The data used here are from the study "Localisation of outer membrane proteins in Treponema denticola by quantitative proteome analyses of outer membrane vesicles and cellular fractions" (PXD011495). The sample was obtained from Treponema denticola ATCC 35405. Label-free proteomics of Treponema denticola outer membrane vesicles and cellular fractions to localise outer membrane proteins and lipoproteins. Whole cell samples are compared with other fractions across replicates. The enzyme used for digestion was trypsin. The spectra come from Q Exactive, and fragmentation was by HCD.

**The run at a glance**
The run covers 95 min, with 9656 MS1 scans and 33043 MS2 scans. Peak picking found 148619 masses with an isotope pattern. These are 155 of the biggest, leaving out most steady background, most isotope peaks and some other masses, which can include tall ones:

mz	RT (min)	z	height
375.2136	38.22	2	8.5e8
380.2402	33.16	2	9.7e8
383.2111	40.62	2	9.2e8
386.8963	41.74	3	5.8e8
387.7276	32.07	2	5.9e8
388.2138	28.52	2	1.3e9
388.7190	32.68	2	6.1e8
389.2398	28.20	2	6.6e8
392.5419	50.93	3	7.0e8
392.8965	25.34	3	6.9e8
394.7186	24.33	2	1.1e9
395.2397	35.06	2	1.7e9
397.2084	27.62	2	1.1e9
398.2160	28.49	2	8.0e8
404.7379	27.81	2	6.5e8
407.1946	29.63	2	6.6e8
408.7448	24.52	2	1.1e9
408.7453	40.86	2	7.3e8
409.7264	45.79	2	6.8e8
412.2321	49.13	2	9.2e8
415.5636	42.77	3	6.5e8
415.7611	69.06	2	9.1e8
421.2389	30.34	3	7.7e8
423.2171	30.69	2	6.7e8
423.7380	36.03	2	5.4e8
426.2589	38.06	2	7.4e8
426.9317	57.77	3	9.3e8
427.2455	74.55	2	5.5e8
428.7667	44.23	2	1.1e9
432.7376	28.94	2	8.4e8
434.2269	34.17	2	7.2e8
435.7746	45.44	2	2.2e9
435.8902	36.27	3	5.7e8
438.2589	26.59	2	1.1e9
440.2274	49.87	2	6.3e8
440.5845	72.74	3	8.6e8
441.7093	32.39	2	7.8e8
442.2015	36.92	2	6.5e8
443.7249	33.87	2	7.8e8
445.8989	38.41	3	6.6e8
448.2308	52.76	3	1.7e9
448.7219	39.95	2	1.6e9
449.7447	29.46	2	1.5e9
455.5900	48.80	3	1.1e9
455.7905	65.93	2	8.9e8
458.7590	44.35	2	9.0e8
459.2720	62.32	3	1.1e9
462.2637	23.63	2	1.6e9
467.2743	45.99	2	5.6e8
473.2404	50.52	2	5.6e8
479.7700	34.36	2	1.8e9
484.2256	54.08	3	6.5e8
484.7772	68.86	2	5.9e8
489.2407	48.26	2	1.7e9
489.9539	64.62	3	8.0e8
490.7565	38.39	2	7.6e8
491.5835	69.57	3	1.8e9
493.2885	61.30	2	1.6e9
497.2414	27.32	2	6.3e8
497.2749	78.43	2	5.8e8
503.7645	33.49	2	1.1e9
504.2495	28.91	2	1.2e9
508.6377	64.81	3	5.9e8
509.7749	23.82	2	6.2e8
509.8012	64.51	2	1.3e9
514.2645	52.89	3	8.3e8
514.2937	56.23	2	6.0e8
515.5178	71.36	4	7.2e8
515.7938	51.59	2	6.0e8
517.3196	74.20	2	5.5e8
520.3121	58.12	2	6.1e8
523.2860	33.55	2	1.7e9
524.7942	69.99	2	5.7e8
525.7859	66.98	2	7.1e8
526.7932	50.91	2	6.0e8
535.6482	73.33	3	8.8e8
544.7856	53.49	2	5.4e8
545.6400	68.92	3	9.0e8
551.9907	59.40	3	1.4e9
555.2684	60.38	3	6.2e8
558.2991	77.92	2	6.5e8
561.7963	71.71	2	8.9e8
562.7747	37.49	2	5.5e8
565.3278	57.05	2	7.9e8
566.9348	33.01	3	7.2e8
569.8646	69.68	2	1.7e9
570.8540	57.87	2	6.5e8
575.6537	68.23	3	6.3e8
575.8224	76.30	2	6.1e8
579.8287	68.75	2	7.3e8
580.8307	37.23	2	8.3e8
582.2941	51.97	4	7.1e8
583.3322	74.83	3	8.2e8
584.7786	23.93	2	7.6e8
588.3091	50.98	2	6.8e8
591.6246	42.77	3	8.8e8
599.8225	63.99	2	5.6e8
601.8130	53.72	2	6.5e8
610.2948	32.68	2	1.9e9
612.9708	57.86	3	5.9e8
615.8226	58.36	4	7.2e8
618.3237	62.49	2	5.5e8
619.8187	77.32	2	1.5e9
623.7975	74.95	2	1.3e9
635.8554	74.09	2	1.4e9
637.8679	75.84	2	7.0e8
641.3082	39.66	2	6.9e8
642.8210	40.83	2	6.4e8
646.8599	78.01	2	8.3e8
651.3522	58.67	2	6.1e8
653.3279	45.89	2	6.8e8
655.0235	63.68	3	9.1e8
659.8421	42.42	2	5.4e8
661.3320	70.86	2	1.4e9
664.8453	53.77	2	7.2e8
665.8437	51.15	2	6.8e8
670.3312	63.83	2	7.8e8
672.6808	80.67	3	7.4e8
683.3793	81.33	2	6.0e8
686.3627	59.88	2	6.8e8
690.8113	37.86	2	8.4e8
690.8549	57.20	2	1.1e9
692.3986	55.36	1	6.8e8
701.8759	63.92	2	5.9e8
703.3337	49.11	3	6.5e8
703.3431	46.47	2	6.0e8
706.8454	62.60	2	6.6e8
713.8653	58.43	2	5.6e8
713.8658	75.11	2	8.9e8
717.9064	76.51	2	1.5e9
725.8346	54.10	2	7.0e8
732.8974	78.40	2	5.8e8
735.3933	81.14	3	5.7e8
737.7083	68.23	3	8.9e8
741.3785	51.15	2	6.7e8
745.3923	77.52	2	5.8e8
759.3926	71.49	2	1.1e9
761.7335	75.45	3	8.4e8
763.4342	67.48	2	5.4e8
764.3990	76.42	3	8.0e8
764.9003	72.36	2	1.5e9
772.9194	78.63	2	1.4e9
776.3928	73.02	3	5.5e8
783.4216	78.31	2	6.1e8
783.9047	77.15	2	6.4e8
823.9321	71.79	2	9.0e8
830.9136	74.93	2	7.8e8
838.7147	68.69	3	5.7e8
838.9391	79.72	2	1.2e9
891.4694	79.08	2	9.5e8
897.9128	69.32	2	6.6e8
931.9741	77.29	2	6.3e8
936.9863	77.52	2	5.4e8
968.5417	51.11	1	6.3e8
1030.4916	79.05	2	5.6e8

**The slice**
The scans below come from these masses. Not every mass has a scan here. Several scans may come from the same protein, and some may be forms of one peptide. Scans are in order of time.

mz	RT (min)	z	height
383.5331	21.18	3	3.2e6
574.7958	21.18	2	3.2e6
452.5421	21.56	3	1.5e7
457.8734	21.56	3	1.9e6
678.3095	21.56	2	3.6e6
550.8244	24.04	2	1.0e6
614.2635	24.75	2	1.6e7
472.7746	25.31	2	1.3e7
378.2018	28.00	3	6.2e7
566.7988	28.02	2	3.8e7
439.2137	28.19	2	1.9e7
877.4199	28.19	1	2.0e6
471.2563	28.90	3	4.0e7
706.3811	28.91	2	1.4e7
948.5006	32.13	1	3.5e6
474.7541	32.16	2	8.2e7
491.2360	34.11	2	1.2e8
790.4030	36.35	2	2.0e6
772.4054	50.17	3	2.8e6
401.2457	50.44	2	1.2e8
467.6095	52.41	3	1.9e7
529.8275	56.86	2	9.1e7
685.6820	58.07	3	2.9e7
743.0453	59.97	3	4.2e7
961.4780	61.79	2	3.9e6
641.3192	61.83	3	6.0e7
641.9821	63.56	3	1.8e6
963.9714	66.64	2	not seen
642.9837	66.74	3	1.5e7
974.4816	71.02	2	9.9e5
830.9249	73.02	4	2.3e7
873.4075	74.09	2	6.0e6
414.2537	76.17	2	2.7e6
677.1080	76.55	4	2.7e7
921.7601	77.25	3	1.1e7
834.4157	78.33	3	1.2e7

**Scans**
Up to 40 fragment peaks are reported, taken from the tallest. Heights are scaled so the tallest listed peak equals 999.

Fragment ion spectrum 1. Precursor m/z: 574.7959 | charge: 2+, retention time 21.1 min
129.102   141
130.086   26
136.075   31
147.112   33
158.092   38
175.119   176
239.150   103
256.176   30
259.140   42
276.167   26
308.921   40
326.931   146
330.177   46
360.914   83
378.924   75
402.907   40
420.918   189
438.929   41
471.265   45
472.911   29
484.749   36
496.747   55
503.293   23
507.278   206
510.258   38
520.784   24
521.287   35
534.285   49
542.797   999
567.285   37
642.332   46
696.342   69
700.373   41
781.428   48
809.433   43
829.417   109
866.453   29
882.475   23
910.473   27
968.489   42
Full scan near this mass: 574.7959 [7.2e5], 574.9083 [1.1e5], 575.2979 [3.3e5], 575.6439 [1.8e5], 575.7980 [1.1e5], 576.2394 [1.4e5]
Hits:
  VRENM(+15.99)NLTR 90%
Fragment ions: [(158.092, "y1-NH3"), (175.119, "y1"), (239.150, "b2-NH3"), (256.176, "b2"), (259.140, "y2-NH3"), (276.167, "y2"), (503.293, "y4"), (542.797, "precursor-CH4SO 2+"), (696.342, "b6-CH4SO"), (700.373, "y6-CH4SO"), (829.417, "y7-CH4SO"), (910.473, "b8-CH4SO")]

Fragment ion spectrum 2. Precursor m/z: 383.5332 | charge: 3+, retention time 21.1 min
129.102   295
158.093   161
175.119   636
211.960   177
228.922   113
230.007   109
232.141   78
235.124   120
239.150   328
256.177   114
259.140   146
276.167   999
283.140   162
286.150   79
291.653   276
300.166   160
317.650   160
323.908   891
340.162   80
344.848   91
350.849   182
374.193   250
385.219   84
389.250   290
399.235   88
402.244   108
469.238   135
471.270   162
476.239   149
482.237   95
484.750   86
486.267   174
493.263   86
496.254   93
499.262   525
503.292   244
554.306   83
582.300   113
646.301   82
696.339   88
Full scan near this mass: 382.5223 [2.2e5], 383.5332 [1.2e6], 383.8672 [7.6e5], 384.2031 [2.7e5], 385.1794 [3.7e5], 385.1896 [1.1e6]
The same neutral mass as scan 1, in a different charge state and at about the same time. The peaks in common include scan 1's b2, y1, y2 and y4.
Hits:
  VRENM(+15.99)NLTR 99%
Fragment ions: [(158.093, "y1-NH3"), (175.119, "y1"), (239.150, "b2-NH3"), (256.177, "b2"), (259.140, "y2-NH3"), (276.167, "y2"), (286.150, "internal-RE"), (385.219, "b3"), (389.250, "y3"), (471.270, "a4"), (482.237, "b4-NH3"), (486.267, "y4-NH3"), (499.262, "b4"), (503.292, "y4"), (582.300, "b5-CH4SO"), (646.301, "b5"), (696.339, "b6-CH4SO")]

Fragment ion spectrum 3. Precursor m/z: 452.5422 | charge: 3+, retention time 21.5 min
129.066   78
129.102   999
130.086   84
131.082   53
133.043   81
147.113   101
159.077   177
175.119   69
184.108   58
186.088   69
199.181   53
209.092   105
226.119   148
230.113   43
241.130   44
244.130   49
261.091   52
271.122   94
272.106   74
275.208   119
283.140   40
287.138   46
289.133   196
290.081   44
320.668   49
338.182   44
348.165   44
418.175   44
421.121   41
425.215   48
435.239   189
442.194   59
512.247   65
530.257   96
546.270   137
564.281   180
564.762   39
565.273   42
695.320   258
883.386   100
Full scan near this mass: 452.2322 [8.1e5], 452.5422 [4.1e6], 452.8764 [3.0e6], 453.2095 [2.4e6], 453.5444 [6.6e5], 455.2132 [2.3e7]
Hits:
  DKTGAGMMEC(+57.02)KK 99%
Fragment ions: [(129.102, "y1-H2O"), (130.086, "y1-NH3"), (133.043, "imm(C(cam))"), (147.113, "y1"), (186.088, "internal-GAG"), (226.119, "b2-H2O"), (230.113, "internal-TGA"), (244.130, "b2"), (275.208, "y2"), (287.138, "internal-TGAG"), (348.165, "y5 2+"), (418.175, "internal-EC(+57.02)K"), (421.121, "internal-MEC(+57.02)"), (435.239, "y3"), (442.194, "y7 2+"), (512.247, "b6-H2O"), (530.257, "b6"), (546.270, "y4-H2O"), (564.281, "y4"), (695.320, "y5"), (883.386, "y7")]

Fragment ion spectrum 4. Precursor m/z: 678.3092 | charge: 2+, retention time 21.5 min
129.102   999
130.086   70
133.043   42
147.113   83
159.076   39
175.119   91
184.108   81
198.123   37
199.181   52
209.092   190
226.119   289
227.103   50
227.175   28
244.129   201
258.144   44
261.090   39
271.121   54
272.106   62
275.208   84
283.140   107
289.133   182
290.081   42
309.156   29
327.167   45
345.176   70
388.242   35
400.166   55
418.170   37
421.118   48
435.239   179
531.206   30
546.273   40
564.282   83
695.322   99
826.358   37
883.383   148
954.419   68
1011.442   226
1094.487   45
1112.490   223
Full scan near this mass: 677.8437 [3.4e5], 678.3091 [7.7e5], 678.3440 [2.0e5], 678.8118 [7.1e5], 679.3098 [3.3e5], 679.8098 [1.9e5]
The same neutral mass as scan 3, at another charge and at about the same time. The peaks in common include scan 3's b2, y1, y2, y3, y4, y5 and y7.
Hits:
  DKTGAGMMEC(+57.02)KK 99%
Fragment ions: [(129.102, "y1-H2O"), (130.086, "y1-NH3"), (133.043, "imm(C(cam))"), (147.113, "y1"), (159.076, "internal-TG"), (226.119, "b2-H2O"), (227.103, "b2-NH3"), (244.129, "b2"), (261.090, "internal-ME"), (275.208, "y2"), (289.133, "internal-C(+57.02)K"), (290.081, "internal-EC(+57.02)"), (327.167, "b3-H2O"), (345.176, "b3"), (421.118, "internal-MEC(+57.02)"), (435.239, "y3"), (546.273, "y4-H2O"), (564.282, "y4"), (695.322, "y5"), (826.358, "y6"), (883.383, "y7"), (954.419, "y8"), (1011.442, "y9"), (1094.487, "y10-H2O"), (1112.490, "y10")]

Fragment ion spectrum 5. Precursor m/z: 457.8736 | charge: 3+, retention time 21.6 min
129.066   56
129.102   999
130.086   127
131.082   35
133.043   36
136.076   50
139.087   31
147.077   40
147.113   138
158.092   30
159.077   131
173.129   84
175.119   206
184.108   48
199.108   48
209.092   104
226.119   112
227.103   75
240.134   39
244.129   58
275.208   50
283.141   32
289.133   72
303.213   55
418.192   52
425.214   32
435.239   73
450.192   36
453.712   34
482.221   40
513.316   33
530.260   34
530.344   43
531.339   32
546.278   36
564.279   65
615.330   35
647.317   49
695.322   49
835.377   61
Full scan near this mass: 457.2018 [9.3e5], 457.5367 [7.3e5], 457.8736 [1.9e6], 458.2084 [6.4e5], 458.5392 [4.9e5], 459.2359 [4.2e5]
Against scan 3, the neutral mass is about 15.99 Da heavier. The peaks in common include scan 3's b2, b6, y1, y2, y3, y4 and y5. Shifted by that mass, divided by the ion's charge: scan 3's y7 2+ to 450.192.
Hits:
  DKTGAGM(+15.99)MEC(+57.02)KK 95%
Fragment ions: [(129.102, "y1-H2O"), (130.086, "y1-NH3"), (133.043, "imm(C(cam))"), (147.113, "y1"), (226.119, "b2-H2O"), (227.103, "b2-NH3"), (244.129, "b2"), (275.208, "y2"), (418.192, "y7-CH4SO 2+"), (435.239, "y3"), (450.192, "y7 2+"), (530.260, "b6"), (564.279, "y4"), (695.322, "y5"), (835.377, "y7-CH4SO")]

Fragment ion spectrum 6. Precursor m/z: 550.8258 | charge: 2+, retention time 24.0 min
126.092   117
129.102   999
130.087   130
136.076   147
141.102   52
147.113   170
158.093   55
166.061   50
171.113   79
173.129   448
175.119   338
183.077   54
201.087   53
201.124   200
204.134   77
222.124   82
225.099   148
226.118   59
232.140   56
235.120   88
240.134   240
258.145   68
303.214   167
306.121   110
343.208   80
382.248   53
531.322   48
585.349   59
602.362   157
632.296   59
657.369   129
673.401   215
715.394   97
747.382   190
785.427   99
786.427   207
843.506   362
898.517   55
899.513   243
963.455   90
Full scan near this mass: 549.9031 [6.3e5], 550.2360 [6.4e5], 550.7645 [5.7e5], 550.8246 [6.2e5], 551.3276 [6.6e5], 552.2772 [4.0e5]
Hits:
  EKGLAAVEKR 98%
Fragment ions: [(158.093, "y1-NH3"), (175.119, "y1"), (240.134, "b2-H2O"), (258.145, "b2"), (303.214, "y2"), (531.322, "y4"), (602.362, "y5"), (673.401, "y6"), (843.506, "y8")]

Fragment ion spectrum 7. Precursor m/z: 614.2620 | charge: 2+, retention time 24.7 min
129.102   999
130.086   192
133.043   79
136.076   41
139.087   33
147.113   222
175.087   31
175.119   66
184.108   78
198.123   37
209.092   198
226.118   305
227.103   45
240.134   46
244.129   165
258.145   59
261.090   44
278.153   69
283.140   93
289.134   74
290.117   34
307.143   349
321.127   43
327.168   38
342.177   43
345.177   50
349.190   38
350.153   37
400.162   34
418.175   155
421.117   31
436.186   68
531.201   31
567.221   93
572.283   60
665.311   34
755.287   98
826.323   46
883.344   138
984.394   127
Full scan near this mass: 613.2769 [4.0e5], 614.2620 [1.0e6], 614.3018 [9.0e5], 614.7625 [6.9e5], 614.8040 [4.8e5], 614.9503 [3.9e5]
Compared with scan 4, the neutral mass is about 128.09 Da lighter. The peaks in common include that scan's b2, b3 and y1. Moved by the same mass: scan 4's y3 to 307.143 (y2 here), y4 to 436.186 (y3 here), y5 to 567.221 (y4 here), y7 to 755.287 (y6 here), y8 to 826.323 (y7 here).
Hits:
  DKTGAGMMEC(+57.02)K 99%
Fragment ions: [(129.102, "y1-H2O"), (130.086, "y1-NH3"), (133.043, "imm(C(cam))"), (147.113, "y1"), (226.118, "b2-H2O"), (227.103, "b2-NH3"), (244.129, "b2"), (261.090, "internal-ME"), (289.134, "y2-H2O"), (290.117, "y2-NH3"), (307.143, "y2"), (327.168, "b3-H2O"), (345.177, "b3"), (418.175, "y3-H2O"), (421.117, "internal-MEC(+57.02)"), (436.186, "y3"), (567.221, "y4"), (755.287, "y6"), (826.323, "y7"), (883.344, "y8"), (984.394, "y9")]

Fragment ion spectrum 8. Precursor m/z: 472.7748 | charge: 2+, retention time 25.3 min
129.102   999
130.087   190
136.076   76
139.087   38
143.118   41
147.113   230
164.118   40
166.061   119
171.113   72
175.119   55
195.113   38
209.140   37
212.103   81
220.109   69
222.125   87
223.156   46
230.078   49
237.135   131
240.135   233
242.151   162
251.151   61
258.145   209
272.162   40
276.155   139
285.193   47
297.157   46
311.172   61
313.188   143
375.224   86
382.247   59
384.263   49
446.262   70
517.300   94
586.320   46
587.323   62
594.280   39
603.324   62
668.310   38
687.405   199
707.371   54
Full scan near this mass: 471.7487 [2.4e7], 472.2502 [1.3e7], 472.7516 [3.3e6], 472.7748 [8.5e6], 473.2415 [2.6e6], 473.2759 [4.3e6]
Against scan 6, this peptide measures about 156.10 Da lighter. The peaks in common include that scan's b2. Moved by the same mass: scan 6's y2 to 147.113 (y1 here), y4 to 375.224 (y3 here), y5 to 446.262 (y4 here), y6 to 517.300 (y5 here), y8 to 687.405 (y7 here).
Hits:
  EKGLAAVEK 99%
Fragment ions: [(129.102, "y1-H2O"), (130.087, "y1-NH3"), (147.113, "y1"), (240.135, "b2-H2O"), (242.151, "internal-GLA"), (258.145, "b2"), (276.155, "y2"), (297.157, "b3-H2O"), (313.188, "internal-GLAA"), (375.224, "y3"), (446.262, "y4"), (517.300, "y5"), (687.405, "y7")]

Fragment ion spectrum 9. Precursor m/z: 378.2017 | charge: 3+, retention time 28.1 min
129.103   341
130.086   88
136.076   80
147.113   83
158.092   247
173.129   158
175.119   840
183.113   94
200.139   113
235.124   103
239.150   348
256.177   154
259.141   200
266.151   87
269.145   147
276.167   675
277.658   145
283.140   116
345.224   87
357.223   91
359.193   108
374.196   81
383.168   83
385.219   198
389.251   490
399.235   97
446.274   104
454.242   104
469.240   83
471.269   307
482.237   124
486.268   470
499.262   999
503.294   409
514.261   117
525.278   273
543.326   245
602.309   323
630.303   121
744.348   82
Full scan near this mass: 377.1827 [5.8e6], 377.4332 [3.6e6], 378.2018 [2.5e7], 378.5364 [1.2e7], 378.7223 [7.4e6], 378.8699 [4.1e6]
Relative to scan 1, the neutral mass is about 15.99 Da lighter. The peaks in common include that scan's b2, y1, y2 and y4.
Hits:
  VRENMNLTR 99%
Fragment ions: [(158.092, "y1-NH3"), (175.119, "y1"), (239.150, "b2-NH3"), (256.177, "b2"), (259.141, "y2-NH3"), (276.167, "y2"), (357.223, "a3"), (385.219, "b3"), (389.251, "y3"), (471.269, "a4"), (482.237, "b4-NH3"), (486.268, "y4-NH3"), (499.262, "b4"), (503.294, "y4"), (602.309, "a5"), (630.303, "b5"), (744.348, "b6")]

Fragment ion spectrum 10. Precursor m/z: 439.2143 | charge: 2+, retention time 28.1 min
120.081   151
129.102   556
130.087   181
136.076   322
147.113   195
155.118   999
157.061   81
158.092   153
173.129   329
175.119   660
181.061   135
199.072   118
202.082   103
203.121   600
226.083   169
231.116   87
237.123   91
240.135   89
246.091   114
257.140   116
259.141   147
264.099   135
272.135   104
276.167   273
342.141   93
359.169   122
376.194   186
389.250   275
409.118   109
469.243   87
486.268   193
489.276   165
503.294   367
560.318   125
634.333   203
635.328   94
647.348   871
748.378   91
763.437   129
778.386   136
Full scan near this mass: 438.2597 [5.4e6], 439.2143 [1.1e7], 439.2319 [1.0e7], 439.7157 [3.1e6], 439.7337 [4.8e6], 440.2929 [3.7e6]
Relative to scan 9, the neutral mass is about 255.17 Da lighter. The peaks in common include that scan's y1, y2, y3 and y4.
Hits:
  ENMNLTR 99%
Fragment ions: [(158.092, "y1-NH3"), (175.119, "y1"), (226.083, "b2-H2O"), (259.141, "y2-NH3"), (276.167, "y2"), (389.250, "y3"), (486.268, "y4-NH3"), (503.294, "y4"), (634.333, "y5"), (748.378, "y6")]

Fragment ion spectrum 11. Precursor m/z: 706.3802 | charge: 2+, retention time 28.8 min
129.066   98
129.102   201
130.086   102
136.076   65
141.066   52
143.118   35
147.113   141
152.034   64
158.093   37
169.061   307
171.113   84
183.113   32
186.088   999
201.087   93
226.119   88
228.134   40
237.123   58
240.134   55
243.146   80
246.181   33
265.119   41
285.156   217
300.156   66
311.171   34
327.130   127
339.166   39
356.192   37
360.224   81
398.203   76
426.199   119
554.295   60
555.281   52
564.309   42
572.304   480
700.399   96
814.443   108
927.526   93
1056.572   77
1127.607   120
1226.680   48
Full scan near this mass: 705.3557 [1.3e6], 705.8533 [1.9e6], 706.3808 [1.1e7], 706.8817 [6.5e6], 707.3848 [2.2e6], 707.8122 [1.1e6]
Hits:
  GQVAELNKPDNVK 99%
Fragment ions: [(129.102, "y1-H2O"), (130.086, "y1-NH3"), (143.118, "internal-VA-CO"), (147.113, "y1"), (158.093, "a2"), (169.061, "b2-NH3"), (171.113, "internal-VA"), (186.088, "b2"), (201.087, "internal-AE"), (228.134, "internal-QV"), (243.146, "internal-NK"), (246.181, "y2"), (285.156, "b3"), (300.156, "internal-VAE"), (327.130, "internal-PDN"), (339.166, "b4-NH3"), (356.192, "b4"), (360.224, "y3"), (426.199, "internal-PDNV"), (554.295, "y5-H2O"), (555.281, "y5-NH3"), (564.309, "y10 2+"), (572.304, "y5"), (700.399, "y6"), (814.443, "y7"), (927.526, "y8"), (1056.572, "y9"), (1127.607, "y10"), (1226.680, "y11")]

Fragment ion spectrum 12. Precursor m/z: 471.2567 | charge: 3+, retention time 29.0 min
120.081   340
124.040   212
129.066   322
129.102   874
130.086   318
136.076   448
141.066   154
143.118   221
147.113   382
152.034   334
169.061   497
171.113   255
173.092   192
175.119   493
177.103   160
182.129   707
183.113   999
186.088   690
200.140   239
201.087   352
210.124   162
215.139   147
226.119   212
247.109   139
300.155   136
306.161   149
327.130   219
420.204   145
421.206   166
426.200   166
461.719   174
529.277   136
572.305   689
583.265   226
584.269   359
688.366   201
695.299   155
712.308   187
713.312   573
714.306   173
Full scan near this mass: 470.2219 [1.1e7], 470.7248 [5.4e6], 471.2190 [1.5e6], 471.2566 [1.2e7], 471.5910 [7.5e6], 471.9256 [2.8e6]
Same neutral mass as scan 11, at another charge and at about the same time. The peaks in common include that scan's b2, y1 and y5.
Hits:
  GQVAELNKPDNVK 90%
Fragment ions: [(129.102, "y1-H2O"), (130.086, "y1-NH3"), (147.113, "y1"), (169.061, "b2-NH3"), (186.088, "b2"), (300.155, "internal-VAE"), (327.130, "internal-PDN"), (426.200, "internal-PDNV"), (572.305, "y5")]

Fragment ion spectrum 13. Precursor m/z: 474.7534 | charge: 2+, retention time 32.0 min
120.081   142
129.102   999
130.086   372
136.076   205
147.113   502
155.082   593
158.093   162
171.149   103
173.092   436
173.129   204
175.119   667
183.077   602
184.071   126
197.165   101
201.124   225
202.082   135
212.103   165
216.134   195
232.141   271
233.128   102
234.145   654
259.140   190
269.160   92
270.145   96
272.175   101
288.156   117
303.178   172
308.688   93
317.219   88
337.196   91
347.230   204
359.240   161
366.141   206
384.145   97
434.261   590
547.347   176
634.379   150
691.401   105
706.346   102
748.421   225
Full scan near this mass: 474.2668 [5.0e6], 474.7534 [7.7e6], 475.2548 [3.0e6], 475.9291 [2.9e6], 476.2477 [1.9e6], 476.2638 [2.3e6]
Hits:
  EAGGSLSLSK 99%
Fragment ions: [(129.102, "y1-H2O"), (130.086, "y1-NH3"), (147.113, "y1"), (173.092, "a2"), (173.129, "internal-SL-CO"), (183.077, "b2-H2O"), (184.071, "internal-GGS-H2O"), (201.124, "internal-SL"), (202.082, "internal-GGS"), (216.134, "y2-H2O"), (234.145, "y2"), (270.145, "internal-SLS-H2O"), (288.156, "internal-SLS"), (308.688, "y6-H2O 2+"), (337.196, "y7-H2O 2+"), (347.230, "y3"), (434.261, "y4"), (547.347, "y5"), (634.379, "y6"), (691.401, "y7"), (748.421, "y8")]

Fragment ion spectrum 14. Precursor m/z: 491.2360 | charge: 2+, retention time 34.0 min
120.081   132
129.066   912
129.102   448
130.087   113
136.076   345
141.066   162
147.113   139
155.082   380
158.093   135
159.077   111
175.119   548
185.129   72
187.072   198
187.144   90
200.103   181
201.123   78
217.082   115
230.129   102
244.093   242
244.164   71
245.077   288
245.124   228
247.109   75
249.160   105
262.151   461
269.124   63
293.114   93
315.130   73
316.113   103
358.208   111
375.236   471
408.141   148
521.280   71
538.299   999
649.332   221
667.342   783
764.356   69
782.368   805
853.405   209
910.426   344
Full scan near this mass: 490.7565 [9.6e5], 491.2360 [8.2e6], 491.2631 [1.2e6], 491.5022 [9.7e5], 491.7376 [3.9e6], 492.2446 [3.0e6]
Hits:
  AGADEYLSR 99%
Fragment ions: [(129.066, "b2"), (136.076, "imm(Y)"), (158.093, "y1-NH3"), (159.077, "internal-AD-CO"), (175.119, "y1"), (187.072, "internal-AD"), (200.103, "b3"), (201.123, "internal-LS"), (217.082, "internal-DE-CO"), (244.093, "internal-GAD"), (245.077, "internal-DE"), (245.124, "y2-NH3"), (262.151, "y2"), (293.114, "internal-EY"), (315.130, "b4"), (316.113, "internal-ADE"), (358.208, "y3-NH3"), (375.236, "y3"), (408.141, "internal-DEY"), (538.299, "y4"), (649.332, "y5-H2O"), (667.342, "y5"), (764.356, "y6-H2O"), (782.368, "y6"), (853.405, "y7"), (910.426, "y8")]

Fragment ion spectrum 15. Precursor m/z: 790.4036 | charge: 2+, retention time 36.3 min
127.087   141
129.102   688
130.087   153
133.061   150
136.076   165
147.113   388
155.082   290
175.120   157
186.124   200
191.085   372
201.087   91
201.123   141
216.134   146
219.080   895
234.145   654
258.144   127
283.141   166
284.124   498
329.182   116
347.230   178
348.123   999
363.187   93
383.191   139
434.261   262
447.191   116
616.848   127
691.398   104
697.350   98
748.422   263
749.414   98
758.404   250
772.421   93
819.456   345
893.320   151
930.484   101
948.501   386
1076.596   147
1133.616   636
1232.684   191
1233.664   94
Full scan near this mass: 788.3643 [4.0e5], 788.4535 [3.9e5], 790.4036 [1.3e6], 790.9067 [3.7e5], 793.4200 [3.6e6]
Relative to scan 13, the neutral mass is about 631.30 Da heavier. Recurring here: scan 13's y1, y2, y3, y4, y7 and y8.
Hits:
  M(+15.99)AEVGKEAGGSLSLSK 99%
Fragment ions: [(129.102, "y1-H2O"), (130.087, "y1-NH3"), (147.113, "y1"), (155.082, "b2-CH4SO"), (186.124, "internal-GK"), (191.085, "a2"), (201.087, "internal-AE"), (201.123, "internal-SL"), (216.134, "y2-H2O"), (219.080, "b2"), (234.145, "y2"), (258.144, "internal-KE"), (284.124, "b3-CH4SO"), (329.182, "internal-KEA"), (347.230, "y3"), (348.123, "b3"), (383.191, "b4-CH4SO"), (434.261, "y4"), (447.191, "b4"), (616.848, "y13 2+"), (691.398, "y7"), (697.350, "b7-CH4SO"), (748.422, "y8"), (758.404, "precursor-CH4SO 2+"), (819.456, "y9"), (930.484, "y10-H2O"), (948.501, "y10"), (1076.596, "y11"), (1133.616, "y12"), (1232.684, "y13")]

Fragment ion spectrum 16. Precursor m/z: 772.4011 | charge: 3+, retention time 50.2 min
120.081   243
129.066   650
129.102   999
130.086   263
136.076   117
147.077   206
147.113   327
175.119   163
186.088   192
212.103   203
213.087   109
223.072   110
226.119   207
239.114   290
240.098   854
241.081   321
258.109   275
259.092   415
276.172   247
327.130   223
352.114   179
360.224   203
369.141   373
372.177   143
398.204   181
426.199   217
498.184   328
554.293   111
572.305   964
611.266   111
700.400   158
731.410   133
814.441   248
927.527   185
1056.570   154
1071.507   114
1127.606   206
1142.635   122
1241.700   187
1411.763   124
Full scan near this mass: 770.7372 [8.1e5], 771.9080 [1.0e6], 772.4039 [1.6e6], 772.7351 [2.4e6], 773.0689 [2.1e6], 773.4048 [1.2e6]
Relative to scan 11, the neutral mass is about 903.44 Da heavier. Shared peaks include scan 11's y1, y3, y5, y6, y7, y8, y9 and y10.
Hits:
  EQEEIFKGQVAELNKPDNVK 99%
Fragment ions: [(120.081, "imm(F)"), (129.102, "y1-H2O"), (130.086, "y1-NH3"), (147.113, "y1"), (186.088, "internal-GQ"), (213.087, "internal-PD"), (240.098, "b2-H2O"), (241.081, "b2-NH3"), (258.109, "b2"), (259.092, "internal-EE"), (276.172, "internal-FK"), (327.130, "internal-PDN"), (360.224, "y3"), (369.141, "b3-H2O"), (372.177, "internal-EEI"), (426.199, "internal-PDNV"), (498.184, "b4-H2O"), (554.293, "y5-H2O"), (572.305, "y5"), (611.266, "b5-H2O"), (700.400, "y6"), (814.441, "y7"), (927.527, "y8"), (1056.570, "y9"), (1071.507, "b9-H2O"), (1127.606, "y10"), (1411.763, "y13")]

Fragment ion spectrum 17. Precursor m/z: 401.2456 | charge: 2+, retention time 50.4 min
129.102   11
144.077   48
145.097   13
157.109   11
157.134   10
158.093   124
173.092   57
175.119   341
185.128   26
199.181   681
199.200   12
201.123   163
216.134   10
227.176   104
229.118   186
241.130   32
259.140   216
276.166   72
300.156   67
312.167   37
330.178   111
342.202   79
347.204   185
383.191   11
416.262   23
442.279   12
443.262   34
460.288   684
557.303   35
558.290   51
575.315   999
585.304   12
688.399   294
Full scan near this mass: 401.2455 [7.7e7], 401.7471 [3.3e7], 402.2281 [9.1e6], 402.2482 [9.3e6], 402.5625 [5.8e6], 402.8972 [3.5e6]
Hits:
  LLDLATR 99%
Fragment ions: [(145.097, "internal-AT-CO"), (157.109, "y1-H2O"), (157.134, "internal-LA-CO"), (158.093, "y1-NH3"), (173.092, "internal-AT"), (175.119, "y1"), (185.128, "internal-LA"), (199.181, "a2"), (201.123, "internal-LD-CO"), (227.176, "b2"), (229.118, "internal-LD"), (259.140, "y2-NH3"), (276.166, "y2"), (300.156, "internal-DLA"), (330.178, "y3-NH3"), (342.202, "b3"), (347.204, "y3"), (442.279, "y4-H2O"), (443.262, "y4-NH3"), (460.288, "y4"), (557.303, "y5-H2O"), (558.290, "y5-NH3"), (575.315, "y5"), (688.399, "y6")]

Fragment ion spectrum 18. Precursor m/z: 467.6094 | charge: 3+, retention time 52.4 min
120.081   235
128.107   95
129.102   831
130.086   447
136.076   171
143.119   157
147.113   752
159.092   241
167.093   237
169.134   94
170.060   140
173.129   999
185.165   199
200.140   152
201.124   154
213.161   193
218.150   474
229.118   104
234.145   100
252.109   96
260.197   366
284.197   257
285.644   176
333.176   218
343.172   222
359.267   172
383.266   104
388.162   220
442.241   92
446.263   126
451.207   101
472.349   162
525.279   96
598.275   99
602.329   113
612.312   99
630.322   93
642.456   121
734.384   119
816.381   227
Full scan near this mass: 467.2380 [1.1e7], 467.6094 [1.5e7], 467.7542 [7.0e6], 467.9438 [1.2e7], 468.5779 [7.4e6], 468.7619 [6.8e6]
Hits:
  ADRVTSEGIIVIK 99%
Fragment ions: [(129.102, "y1-H2O"), (130.086, "y1-NH3"), (147.113, "y1"), (260.197, "y2"), (284.197, "internal-GII"), (343.172, "b3"), (359.267, "y3"), (383.266, "internal-GIIV"), (442.241, "b4"), (472.349, "y4"), (525.279, "b5-H2O"), (602.329, "a6"), (612.312, "b6-H2O"), (630.322, "b6"), (642.456, "y6"), (816.381, "b8")]

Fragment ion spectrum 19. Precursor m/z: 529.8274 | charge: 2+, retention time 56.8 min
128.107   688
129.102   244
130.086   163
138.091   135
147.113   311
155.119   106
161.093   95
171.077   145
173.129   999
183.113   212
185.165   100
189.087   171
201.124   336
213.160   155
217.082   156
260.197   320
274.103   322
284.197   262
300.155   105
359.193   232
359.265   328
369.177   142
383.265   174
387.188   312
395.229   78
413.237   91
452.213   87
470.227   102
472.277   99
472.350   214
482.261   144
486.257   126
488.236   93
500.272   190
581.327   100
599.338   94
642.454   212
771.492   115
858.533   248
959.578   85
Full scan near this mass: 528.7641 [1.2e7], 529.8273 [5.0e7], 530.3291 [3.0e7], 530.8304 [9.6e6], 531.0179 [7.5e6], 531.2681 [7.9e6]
Compared with scan 18, the neutral mass is about 342.17 Da lighter. The peaks in common include that scan's y1, y2, y3, y4 and y6.
Hits:
  VTSEGIIVIK 99%
Fragment ions: [(129.102, "y1-H2O"), (130.086, "y1-NH3"), (147.113, "y1"), (161.093, "internal-TS-CO"), (171.077, "internal-TS-H2O"), (173.129, "a2"), (183.113, "b2-H2O"), (185.165, "internal-IV-CO"), (189.087, "internal-TS"), (201.124, "b2"), (213.160, "internal-IV"), (217.082, "internal-SE"), (260.197, "y2"), (274.103, "internal-SEG"), (284.197, "internal-GII"), (300.155, "internal-EGI"), (359.265, "y3"), (383.265, "internal-GIIV"), (387.188, "internal-SEGI"), (413.237, "internal-EGII"), (472.350, "y4"), (642.454, "y6"), (771.492, "y7"), (858.533, "y8"), (959.578, "y9")]

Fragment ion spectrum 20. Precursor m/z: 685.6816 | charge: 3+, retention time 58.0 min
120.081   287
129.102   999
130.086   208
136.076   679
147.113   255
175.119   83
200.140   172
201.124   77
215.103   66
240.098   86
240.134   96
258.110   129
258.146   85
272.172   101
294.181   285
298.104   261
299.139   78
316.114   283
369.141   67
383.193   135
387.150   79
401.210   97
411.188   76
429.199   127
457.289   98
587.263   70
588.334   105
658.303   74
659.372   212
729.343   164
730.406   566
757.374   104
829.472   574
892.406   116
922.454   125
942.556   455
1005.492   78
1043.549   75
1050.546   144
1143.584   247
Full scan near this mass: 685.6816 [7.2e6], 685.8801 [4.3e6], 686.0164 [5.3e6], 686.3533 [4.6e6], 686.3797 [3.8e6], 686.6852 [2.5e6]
Hits:
  KEDVDAAYIKEQEEIFK 99%
Fragment ions: [(120.081, "imm(F)"), (129.102, "y1-H2O"), (130.086, "y1-NH3"), (136.076, "imm(Y)"), (147.113, "y1"), (240.134, "b2-H2O"), (258.110, "internal-DAA"), (258.146, "b2"), (294.181, "y2"), (369.141, "internal-EQE-H2O"), (387.150, "internal-EQE"), (587.263, "b5"), (658.303, "b6"), (729.343, "b7"), (892.406, "b8"), (922.454, "y7"), (1005.492, "b9"), (1050.546, "y8")]
Apparently also in the isolation window: EADILVAAMGKPR, 2+, precursor 685.88. Ions: y1 175.119, y2 272.172, b3 316.114, b4 429.199, y4 457.289, y6 659.372, y7 730.406, y8 829.472, y9 942.556

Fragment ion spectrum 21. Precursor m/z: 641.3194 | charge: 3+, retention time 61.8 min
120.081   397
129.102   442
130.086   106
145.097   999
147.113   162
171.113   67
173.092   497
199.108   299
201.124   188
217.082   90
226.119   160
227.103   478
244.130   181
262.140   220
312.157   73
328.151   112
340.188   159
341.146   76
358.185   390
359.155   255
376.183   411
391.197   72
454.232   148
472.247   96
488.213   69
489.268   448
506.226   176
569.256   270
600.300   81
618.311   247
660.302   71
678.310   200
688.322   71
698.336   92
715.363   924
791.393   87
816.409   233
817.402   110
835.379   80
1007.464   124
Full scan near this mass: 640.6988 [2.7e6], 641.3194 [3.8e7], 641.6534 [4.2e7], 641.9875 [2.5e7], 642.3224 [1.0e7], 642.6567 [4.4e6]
Hits:
  TAFDKDISEVTPELNDK 99%
Fragment ions: [(120.081, "imm(F)"), (129.102, "y1-H2O"), (130.086, "y1-NH3"), (145.097, "a2"), (147.113, "y1"), (171.113, "internal-TP-CO"), (173.092, "b2"), (199.108, "internal-TP"), (201.124, "internal-IS"), (217.082, "internal-SE"), (227.103, "internal-PE"), (244.130, "y2-H2O"), (262.140, "y2"), (328.151, "internal-TPE"), (340.188, "internal-PEL"), (358.185, "y6 2+"), (359.155, "y3-NH3"), (376.183, "y3"), (391.197, "internal-FDK"), (454.232, "internal-PELN"), (489.268, "y4"), (506.226, "internal-FDKD"), (569.256, "internal-PELND"), (600.300, "y5-H2O"), (618.311, "y5"), (660.302, "b6-H2O"), (678.310, "b6"), (698.336, "y6-NH3"), (715.363, "y6"), (791.393, "b7"), (816.409, "y7"), (1007.464, "b9")]

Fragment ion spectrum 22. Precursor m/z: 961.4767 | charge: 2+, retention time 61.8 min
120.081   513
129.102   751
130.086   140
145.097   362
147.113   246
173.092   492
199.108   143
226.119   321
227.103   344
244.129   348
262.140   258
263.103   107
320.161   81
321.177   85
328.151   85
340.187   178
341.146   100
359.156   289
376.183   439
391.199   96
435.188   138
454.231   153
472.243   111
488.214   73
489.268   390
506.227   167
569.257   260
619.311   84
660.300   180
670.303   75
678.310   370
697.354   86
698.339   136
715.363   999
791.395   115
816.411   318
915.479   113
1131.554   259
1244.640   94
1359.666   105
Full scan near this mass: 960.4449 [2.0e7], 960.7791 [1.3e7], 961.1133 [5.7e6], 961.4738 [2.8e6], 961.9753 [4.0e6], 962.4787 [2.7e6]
The same neutral mass as scan 21, in a different charge state and at about the same time. Shared peaks include scan 21's b6, b7, y1, y2, y3, y4, y6 and y7.
Hits:
  TAFDKDISEVTPELNDK 99%
Fragment ions: [(120.081, "imm(F)"), (129.102, "y1-H2O"), (130.086, "y1-NH3"), (145.097, "a2"), (147.113, "y1"), (173.092, "b2"), (199.108, "internal-TP"), (227.103, "internal-PE"), (244.129, "y2-H2O"), (262.140, "y2"), (263.103, "internal-FD"), (320.161, "b3"), (328.151, "internal-TPE"), (340.187, "internal-PEL"), (359.156, "y3-NH3"), (376.183, "y3"), (391.199, "internal-FDK"), (435.188, "b4"), (454.231, "internal-PELN"), (472.243, "y4-NH3"), (489.268, "y4"), (506.227, "internal-FDKD"), (569.257, "internal-PELND"), (660.300, "b6-H2O"), (678.310, "b6"), (697.354, "y6-H2O"), (698.339, "y6-NH3"), (715.363, "y6"), (791.395, "b7"), (816.411, "y7"), (915.479, "y8"), (1131.554, "y10"), (1244.640, "y11"), (1359.666, "y12")]

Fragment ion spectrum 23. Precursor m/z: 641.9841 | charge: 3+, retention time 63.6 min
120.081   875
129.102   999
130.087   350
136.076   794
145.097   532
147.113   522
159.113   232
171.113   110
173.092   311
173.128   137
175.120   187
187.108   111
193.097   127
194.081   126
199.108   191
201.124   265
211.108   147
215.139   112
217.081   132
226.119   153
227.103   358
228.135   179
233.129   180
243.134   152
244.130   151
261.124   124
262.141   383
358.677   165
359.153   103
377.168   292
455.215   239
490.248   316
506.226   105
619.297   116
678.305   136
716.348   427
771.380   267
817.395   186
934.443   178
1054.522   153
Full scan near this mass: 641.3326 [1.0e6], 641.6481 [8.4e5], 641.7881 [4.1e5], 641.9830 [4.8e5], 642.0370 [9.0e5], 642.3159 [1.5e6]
Hits:
  TAFDKDISEVTPELN(+0.98)DK as its M+1 isotope 65%
  something else 35%
Fragment ions: [(120.081, "imm(F)"), (129.102, "y1-H2O"), (130.087, "y1-NH3"), (145.097, "a2"), (147.113, "y1"), (171.113, "internal-TP-CO"), (173.092, "b2"), (173.128, "internal-IS-CO"), (199.108, "internal-TP"), (201.124, "internal-IS"), (215.139, "internal-EL-CO"), (217.081, "internal-SE"), (227.103, "internal-PE"), (243.134, "internal-EL"), (244.130, "y2-H2O"), (262.141, "y2"), (358.677, "y6 2+"), (359.153, "y3-H2O"), (377.168, "y3"), (455.215, "internal-PELN(+0.98)"), (490.248, "y4"), (506.226, "internal-FDKD"), (619.297, "y5"), (678.305, "b6"), (716.348, "y6"), (817.395, "y7")]

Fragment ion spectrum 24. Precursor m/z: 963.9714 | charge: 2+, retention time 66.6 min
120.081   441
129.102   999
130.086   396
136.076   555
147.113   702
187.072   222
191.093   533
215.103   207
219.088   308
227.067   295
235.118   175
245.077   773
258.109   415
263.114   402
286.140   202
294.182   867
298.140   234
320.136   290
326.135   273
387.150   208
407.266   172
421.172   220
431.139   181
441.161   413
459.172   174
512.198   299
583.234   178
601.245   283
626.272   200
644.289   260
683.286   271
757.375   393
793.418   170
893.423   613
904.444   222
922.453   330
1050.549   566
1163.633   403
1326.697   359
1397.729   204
Against scan 20, this peptide measures about 128.09 Da lighter. Recurring here: scan 20's y1, y2, y7 and y8. Shifted by that mass: scan 20's b5 to 459.172 (b4 here), b7 to 601.245 (b6 here).
Hits:
  EDVDAAYIKEQEEIFK 99%
Fragment ions: [(120.081, "imm(F)"), (129.102, "y1-H2O"), (130.086, "y1-NH3"), (136.076, "imm(Y)"), (147.113, "y1"), (187.072, "internal-DA"), (215.103, "internal-DV"), (227.067, "b2-H2O"), (245.077, "b2"), (258.109, "internal-EQ"), (286.140, "internal-VDA"), (294.182, "y2"), (326.135, "b3-H2O"), (387.150, "internal-EQE"), (407.266, "y3"), (421.172, "internal-DAAY"), (441.161, "b4-H2O"), (459.172, "b4"), (512.198, "b5-H2O"), (583.234, "b6-H2O"), (601.245, "b6"), (793.418, "y6"), (904.444, "y7-H2O"), (922.453, "y7"), (1050.549, "y8"), (1163.633, "y9"), (1326.697, "y10"), (1397.729, "y11")]

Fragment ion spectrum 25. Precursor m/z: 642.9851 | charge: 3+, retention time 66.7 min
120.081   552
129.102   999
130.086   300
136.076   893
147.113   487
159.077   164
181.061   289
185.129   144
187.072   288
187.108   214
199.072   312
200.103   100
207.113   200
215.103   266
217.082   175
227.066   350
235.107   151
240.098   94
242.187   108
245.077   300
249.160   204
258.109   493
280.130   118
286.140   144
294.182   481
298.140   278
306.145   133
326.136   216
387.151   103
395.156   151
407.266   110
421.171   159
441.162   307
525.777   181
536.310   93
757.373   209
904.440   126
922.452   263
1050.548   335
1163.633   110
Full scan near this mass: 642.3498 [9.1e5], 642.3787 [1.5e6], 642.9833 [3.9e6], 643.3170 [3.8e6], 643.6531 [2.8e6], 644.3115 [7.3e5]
Same neutral mass as scan 24, at another charge and at about the same time. The peaks in common include that scan's b2, y1, y2, y3, y7, y8 and y9.
Hits:
  EDVDAAYIKEQEEIFK 99%
Fragment ions: [(120.081, "imm(F)"), (129.102, "y1-H2O"), (130.086, "y1-NH3"), (136.076, "imm(Y)"), (147.113, "y1"), (159.077, "internal-DA-CO"), (187.072, "internal-DA"), (187.108, "internal-DV-CO"), (207.113, "internal-AY-CO"), (215.103, "internal-DV"), (217.082, "a2"), (227.066, "b2-H2O"), (235.107, "internal-AY"), (240.098, "internal-EQ-H2O"), (242.187, "internal-IK"), (245.077, "b2"), (258.109, "internal-EQ"), (286.140, "internal-VDA"), (294.182, "y2"), (306.145, "internal-AAY"), (326.136, "b3-H2O"), (387.151, "internal-EQE"), (407.266, "y3"), (421.171, "internal-DAAY"), (441.162, "b4-H2O"), (525.777, "y8 2+"), (536.310, "y4"), (904.440, "y7-H2O"), (922.452, "y7"), (1050.548, "y8"), (1163.633, "y9")]

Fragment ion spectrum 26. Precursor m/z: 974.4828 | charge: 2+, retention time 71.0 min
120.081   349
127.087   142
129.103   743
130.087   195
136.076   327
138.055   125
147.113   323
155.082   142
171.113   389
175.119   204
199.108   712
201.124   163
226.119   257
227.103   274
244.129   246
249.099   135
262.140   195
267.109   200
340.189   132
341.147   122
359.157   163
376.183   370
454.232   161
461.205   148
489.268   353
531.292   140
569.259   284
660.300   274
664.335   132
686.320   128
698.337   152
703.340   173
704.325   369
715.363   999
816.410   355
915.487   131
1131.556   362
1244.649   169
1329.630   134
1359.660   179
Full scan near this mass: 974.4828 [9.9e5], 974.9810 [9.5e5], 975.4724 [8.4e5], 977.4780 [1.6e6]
Against scan 22, this peptide measures about 26.01 Da heavier. The peaks in common include that scan's y3, y4, y6, y7, y8, y10, y11 and y12. Moved by the same mass: scan 22's b2 to 199.108, b4 to 461.205, b6 to 704.325.
Hits:
  (+26.02)-TAFDKDISEVTPELNDK 90%
Fragment ions: [(120.081, "imm(F)"), (129.103, "y1-H2O"), (130.087, "y1-NH3"), (147.113, "y1"), (171.113, "a2"), (199.108, "b2"), (201.124, "internal-IS"), (227.103, "internal-PE"), (244.129, "y2-H2O"), (262.140, "y2"), (340.189, "internal-PEL"), (359.157, "y3-NH3"), (376.183, "y3"), (454.232, "internal-PELN"), (461.205, "b4"), (489.268, "y4"), (569.259, "internal-PELND"), (686.320, "b6-H2O"), (698.337, "y6-NH3"), (704.325, "b6"), (715.363, "y6"), (816.410, "y7"), (915.487, "y8"), (1131.556, "y10"), (1244.649, "y11"), (1359.660, "y12")]

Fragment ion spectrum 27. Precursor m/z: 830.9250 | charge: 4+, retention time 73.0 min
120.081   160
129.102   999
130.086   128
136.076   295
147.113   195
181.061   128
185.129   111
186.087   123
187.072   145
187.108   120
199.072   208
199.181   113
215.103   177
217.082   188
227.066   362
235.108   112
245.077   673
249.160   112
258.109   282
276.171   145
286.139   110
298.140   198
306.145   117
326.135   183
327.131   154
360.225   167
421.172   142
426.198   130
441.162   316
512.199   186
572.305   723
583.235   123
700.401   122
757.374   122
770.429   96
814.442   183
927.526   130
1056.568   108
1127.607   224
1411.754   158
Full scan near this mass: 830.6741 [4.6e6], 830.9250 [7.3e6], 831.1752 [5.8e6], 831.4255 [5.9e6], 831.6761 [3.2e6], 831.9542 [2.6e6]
Hits:
  EDVDAAYIKEQEEIFKGQVAELNKPDNVK as its M+1 isotope 90%
Fragment ions: [(120.081, "imm(F)"), (129.102, "y1-H2O"), (130.086, "y1-NH3"), (136.076, "imm(Y)"), (147.113, "y1"), (186.087, "internal-GQ"), (187.072, "internal-DA"), (187.108, "internal-DV-CO"), (215.103, "internal-DV"), (217.082, "a2"), (227.066, "b2-H2O"), (235.108, "internal-AY"), (245.077, "b2"), (258.109, "internal-EQ"), (276.171, "internal-FK"), (286.139, "internal-VDA"), (306.145, "internal-AAY"), (326.135, "b3-H2O"), (327.131, "internal-PDN"), (360.225, "y3"), (421.172, "internal-DAAY"), (426.198, "internal-PDNV"), (441.162, "b4-H2O"), (512.199, "b5-H2O"), (572.305, "y5"), (583.235, "b6-H2O"), (700.401, "y6"), (770.429, "y14 2+"), (814.442, "y7"), (927.526, "y8"), (1056.568, "y9"), (1127.607, "y10"), (1411.754, "y13")]

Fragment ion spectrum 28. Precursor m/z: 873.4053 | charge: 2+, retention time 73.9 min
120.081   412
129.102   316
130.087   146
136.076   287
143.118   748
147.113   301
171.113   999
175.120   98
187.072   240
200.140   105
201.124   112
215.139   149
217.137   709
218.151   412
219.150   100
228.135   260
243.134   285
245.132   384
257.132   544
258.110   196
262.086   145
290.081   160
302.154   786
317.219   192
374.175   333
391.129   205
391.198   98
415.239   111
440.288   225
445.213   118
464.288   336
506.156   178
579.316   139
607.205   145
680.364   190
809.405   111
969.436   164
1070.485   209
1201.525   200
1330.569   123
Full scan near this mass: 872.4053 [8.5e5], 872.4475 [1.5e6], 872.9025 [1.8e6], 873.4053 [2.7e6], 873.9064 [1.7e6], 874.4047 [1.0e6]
Hits:
  AVMLEMTC(+57.02)ETDFVAK as its M+1 isotope 99%
Fragment ions: [(120.081, "imm(F)"), (129.102, "y1-H2O"), (130.087, "y1-NH3"), (143.118, "a2"), (147.113, "y1"), (171.113, "b2"), (200.140, "y2-H2O"), (201.124, "y2-NH3"), (215.139, "internal-LE-CO"), (217.137, "internal-ML-CO"), (218.151, "y2"), (243.134, "internal-LE"), (245.132, "internal-ML"), (262.086, "internal-TC(+57.02)"), (290.081, "internal-C(+57.02)E"), (302.154, "b3"), (317.219, "y3"), (374.175, "internal-MLE"), (391.129, "internal-TC(+57.02)E"), (415.239, "b4"), (464.288, "y4"), (506.156, "internal-C(+57.02)ETD"), (579.316, "y5"), (680.364, "y6"), (809.405, "y7"), (969.436, "y8"), (1070.485, "y9"), (1201.525, "y10"), (1330.569, "y11")]

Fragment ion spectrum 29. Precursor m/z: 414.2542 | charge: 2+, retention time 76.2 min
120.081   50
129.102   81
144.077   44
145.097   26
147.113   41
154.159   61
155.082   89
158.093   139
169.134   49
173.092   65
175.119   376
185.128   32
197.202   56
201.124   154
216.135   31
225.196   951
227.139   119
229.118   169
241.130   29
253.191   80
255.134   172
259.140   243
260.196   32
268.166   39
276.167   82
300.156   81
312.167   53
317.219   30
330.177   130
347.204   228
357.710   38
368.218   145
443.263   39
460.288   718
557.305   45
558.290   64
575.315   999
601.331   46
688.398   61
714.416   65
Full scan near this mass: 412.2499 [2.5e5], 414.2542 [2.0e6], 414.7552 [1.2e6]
Relative to scan 17, this peptide measures about 26.02 Da heavier. Recurring here: that scan's y1, y2, y3, y4, y5 and y6. Shifted by that mass: scan 17's b2 to 253.191, b3 to 368.218.
Hits:
  (+26.02)-LLDLATR 85%
  something else 15%
Fragment ions: [(145.097, "internal-AT-CO"), (155.082, "internal-AT-H2O"), (158.093, "y1-NH3"), (173.092, "internal-AT"), (175.119, "y1"), (185.128, "internal-LA"), (201.124, "internal-LD-CO"), (225.196, "a2"), (229.118, "internal-LD"), (253.191, "b2"), (259.140, "y2-NH3"), (276.167, "y2"), (300.156, "internal-DLA"), (330.177, "y3-NH3"), (347.204, "y3"), (368.218, "b3"), (443.263, "y4-NH3"), (460.288, "y4"), (557.305, "y5-H2O"), (558.290, "y5-NH3"), (575.315, "y5"), (688.398, "y6")]

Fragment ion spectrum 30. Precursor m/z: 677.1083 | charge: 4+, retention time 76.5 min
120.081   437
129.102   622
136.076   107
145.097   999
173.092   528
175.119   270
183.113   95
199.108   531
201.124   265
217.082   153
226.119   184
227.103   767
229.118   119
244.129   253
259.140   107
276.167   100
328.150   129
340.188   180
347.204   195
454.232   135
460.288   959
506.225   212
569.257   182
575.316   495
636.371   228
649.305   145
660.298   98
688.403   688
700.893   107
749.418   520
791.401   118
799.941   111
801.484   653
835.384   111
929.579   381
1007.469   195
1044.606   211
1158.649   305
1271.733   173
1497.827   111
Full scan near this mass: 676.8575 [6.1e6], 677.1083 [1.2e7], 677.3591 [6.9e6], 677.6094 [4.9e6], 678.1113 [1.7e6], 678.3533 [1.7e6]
Hits:
  TAFDKDISEVTPELNDKLLDLATR as its M+1 isotope 99%
Fragment ions: [(120.081, "imm(F)"), (145.097, "a2"), (173.092, "b2"), (175.119, "y1"), (183.113, "internal-IS-H2O"), (199.108, "internal-TP"), (201.124, "internal-IS"), (217.082, "internal-SE"), (227.103, "internal-PE"), (229.118, "internal-DI"), (244.129, "internal-DK"), (259.140, "y2-NH3"), (276.167, "y2"), (328.150, "internal-TPE"), (340.188, "internal-PEL"), (347.204, "y3"), (454.232, "internal-PELN"), (460.288, "y4"), (506.225, "internal-FDKD"), (569.257, "internal-PELND"), (575.316, "y5"), (636.371, "y11 2+"), (660.298, "b6-H2O"), (688.403, "y6"), (700.893, "y12 2+"), (749.418, "y13 2+"), (791.401, "b7"), (799.941, "y14 2+"), (801.484, "y7"), (929.579, "y8"), (1007.469, "b9"), (1044.606, "y9"), (1158.649, "y10"), (1271.733, "y11"), (1497.827, "y13")]

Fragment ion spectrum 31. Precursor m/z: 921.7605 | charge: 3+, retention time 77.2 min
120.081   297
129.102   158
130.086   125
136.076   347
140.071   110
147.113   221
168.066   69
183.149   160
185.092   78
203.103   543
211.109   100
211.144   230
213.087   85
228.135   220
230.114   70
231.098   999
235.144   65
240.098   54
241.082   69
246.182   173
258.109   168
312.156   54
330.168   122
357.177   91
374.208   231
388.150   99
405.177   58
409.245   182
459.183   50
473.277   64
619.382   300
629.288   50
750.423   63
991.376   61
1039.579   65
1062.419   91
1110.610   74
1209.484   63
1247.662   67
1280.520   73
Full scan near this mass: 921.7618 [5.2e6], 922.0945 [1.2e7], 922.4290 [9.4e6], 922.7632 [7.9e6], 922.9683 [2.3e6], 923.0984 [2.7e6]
Hits:
  TEVQEFAYDC(+57.02)C(+57.02)LHAAAFMPLYVK 90%
Fragment ions: [(120.081, "imm(F)"), (129.102, "y1-H2O"), (130.086, "y1-NH3"), (136.076, "imm(Y)"), (147.113, "y1"), (183.149, "internal-PL-CO"), (203.103, "a2"), (211.144, "internal-PL"), (213.087, "b2-H2O"), (228.135, "internal-VQ"), (230.114, "internal-QE-CO"), (231.098, "b2"), (240.098, "internal-QE-H2O"), (246.182, "y2"), (258.109, "internal-QE"), (312.156, "b3-H2O"), (330.168, "b3"), (357.177, "internal-EVQ"), (374.208, "internal-PLY"), (405.177, "internal-QEF"), (409.245, "y3"), (473.277, "internal-PLYV"), (619.382, "y5"), (750.423, "y6"), (1110.610, "y10"), (1247.662, "y11")]

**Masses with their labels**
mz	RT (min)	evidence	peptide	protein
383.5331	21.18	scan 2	VRENM(+15.99)NLTR	tsf
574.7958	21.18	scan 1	VRENM(+15.99)NLTR	tsf
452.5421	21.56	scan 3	DKTGAGMMEC(+57.02)KK	tsf
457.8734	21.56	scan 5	DKTGAGM(+15.99)MEC(+57.02)KK	tsf
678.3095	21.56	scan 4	DKTGAGMMEC(+57.02)KK	tsf
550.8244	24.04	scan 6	EKGLAAVEKR	tsf
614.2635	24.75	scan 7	DKTGAGMMEC(+57.02)K	tsf
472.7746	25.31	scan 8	EKGLAAVEK	tsf
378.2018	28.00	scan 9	VRENMNLTR	tsf
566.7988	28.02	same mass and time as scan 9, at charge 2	VRENMNLTR	tsf
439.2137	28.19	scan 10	ENMNLTR	tsf
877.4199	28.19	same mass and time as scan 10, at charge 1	ENMNLTR	tsf
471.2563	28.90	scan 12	GQVAELNKPDNVK	tsf
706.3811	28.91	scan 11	GQVAELNKPDNVK	tsf
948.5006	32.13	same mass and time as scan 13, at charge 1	EAGGSLSLSK	tsf
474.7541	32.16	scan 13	EAGGSLSLSK	tsf
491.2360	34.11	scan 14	AGADEYLSR	tsf
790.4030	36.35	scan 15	M(+15.99)AEVGKEAGGSLSLSK	tsf
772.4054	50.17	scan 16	EQEEIFKGQVAELNKPDNVK	tsf
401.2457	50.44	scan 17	LLDLATR	tsf
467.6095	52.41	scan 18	ADRVTSEGIIVIK	tsf
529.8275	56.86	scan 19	VTSEGIIVIK	tsf
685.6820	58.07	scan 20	KEDVDAAYIKEQEEIFK	tsf
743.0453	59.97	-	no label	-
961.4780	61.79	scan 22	TAFDKDISEVTPELNDK	tsf
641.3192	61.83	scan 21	TAFDKDISEVTPELNDK	tsf
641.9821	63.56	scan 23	TAFDKDISEVTPELN(+0.98)DK as its M+1 isotope (uncertain)	tsf, if the peptide is right
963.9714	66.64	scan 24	EDVDAAYIKEQEEIFK	tsf
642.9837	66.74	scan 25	EDVDAAYIKEQEEIFK	tsf
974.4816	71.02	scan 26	(+26.02)-TAFDKDISEVTPELNDK	tsf
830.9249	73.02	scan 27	EDVDAAYIKEQEEIFKGQVAELNKPDNVK as its M+1 isotope	tsf
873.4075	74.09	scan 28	AVMLEMTC(+57.02)ETDFVAK as its M+1 isotope	tsf
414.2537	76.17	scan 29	(+26.02)-LLDLATR	tsf
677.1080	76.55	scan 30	TAFDKDISEVTPELNDKLLDLATR as its M+1 isotope	tsf
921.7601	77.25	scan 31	TEVQEFAYDC(+57.02)C(+57.02)LHAAAFMPLYVK	tsf
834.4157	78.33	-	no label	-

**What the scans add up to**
- Scans 1, 2, 3, 4, 5, 6, 7, 8, 9, 10, 11, 12, 13, 14, 15, 16, 17, 18, 19, 20, 21, 22, 24, 25, 26, 27, 28, 29, 30 and 31: 21 peptides of Elongation factor Ts (tsf, P61339). These scans cover residues 13-24, 42-64, 70-84, 98-130, 136-144, 169-221 and 255-270 of its 280 residues. Scan 23 may belong here too.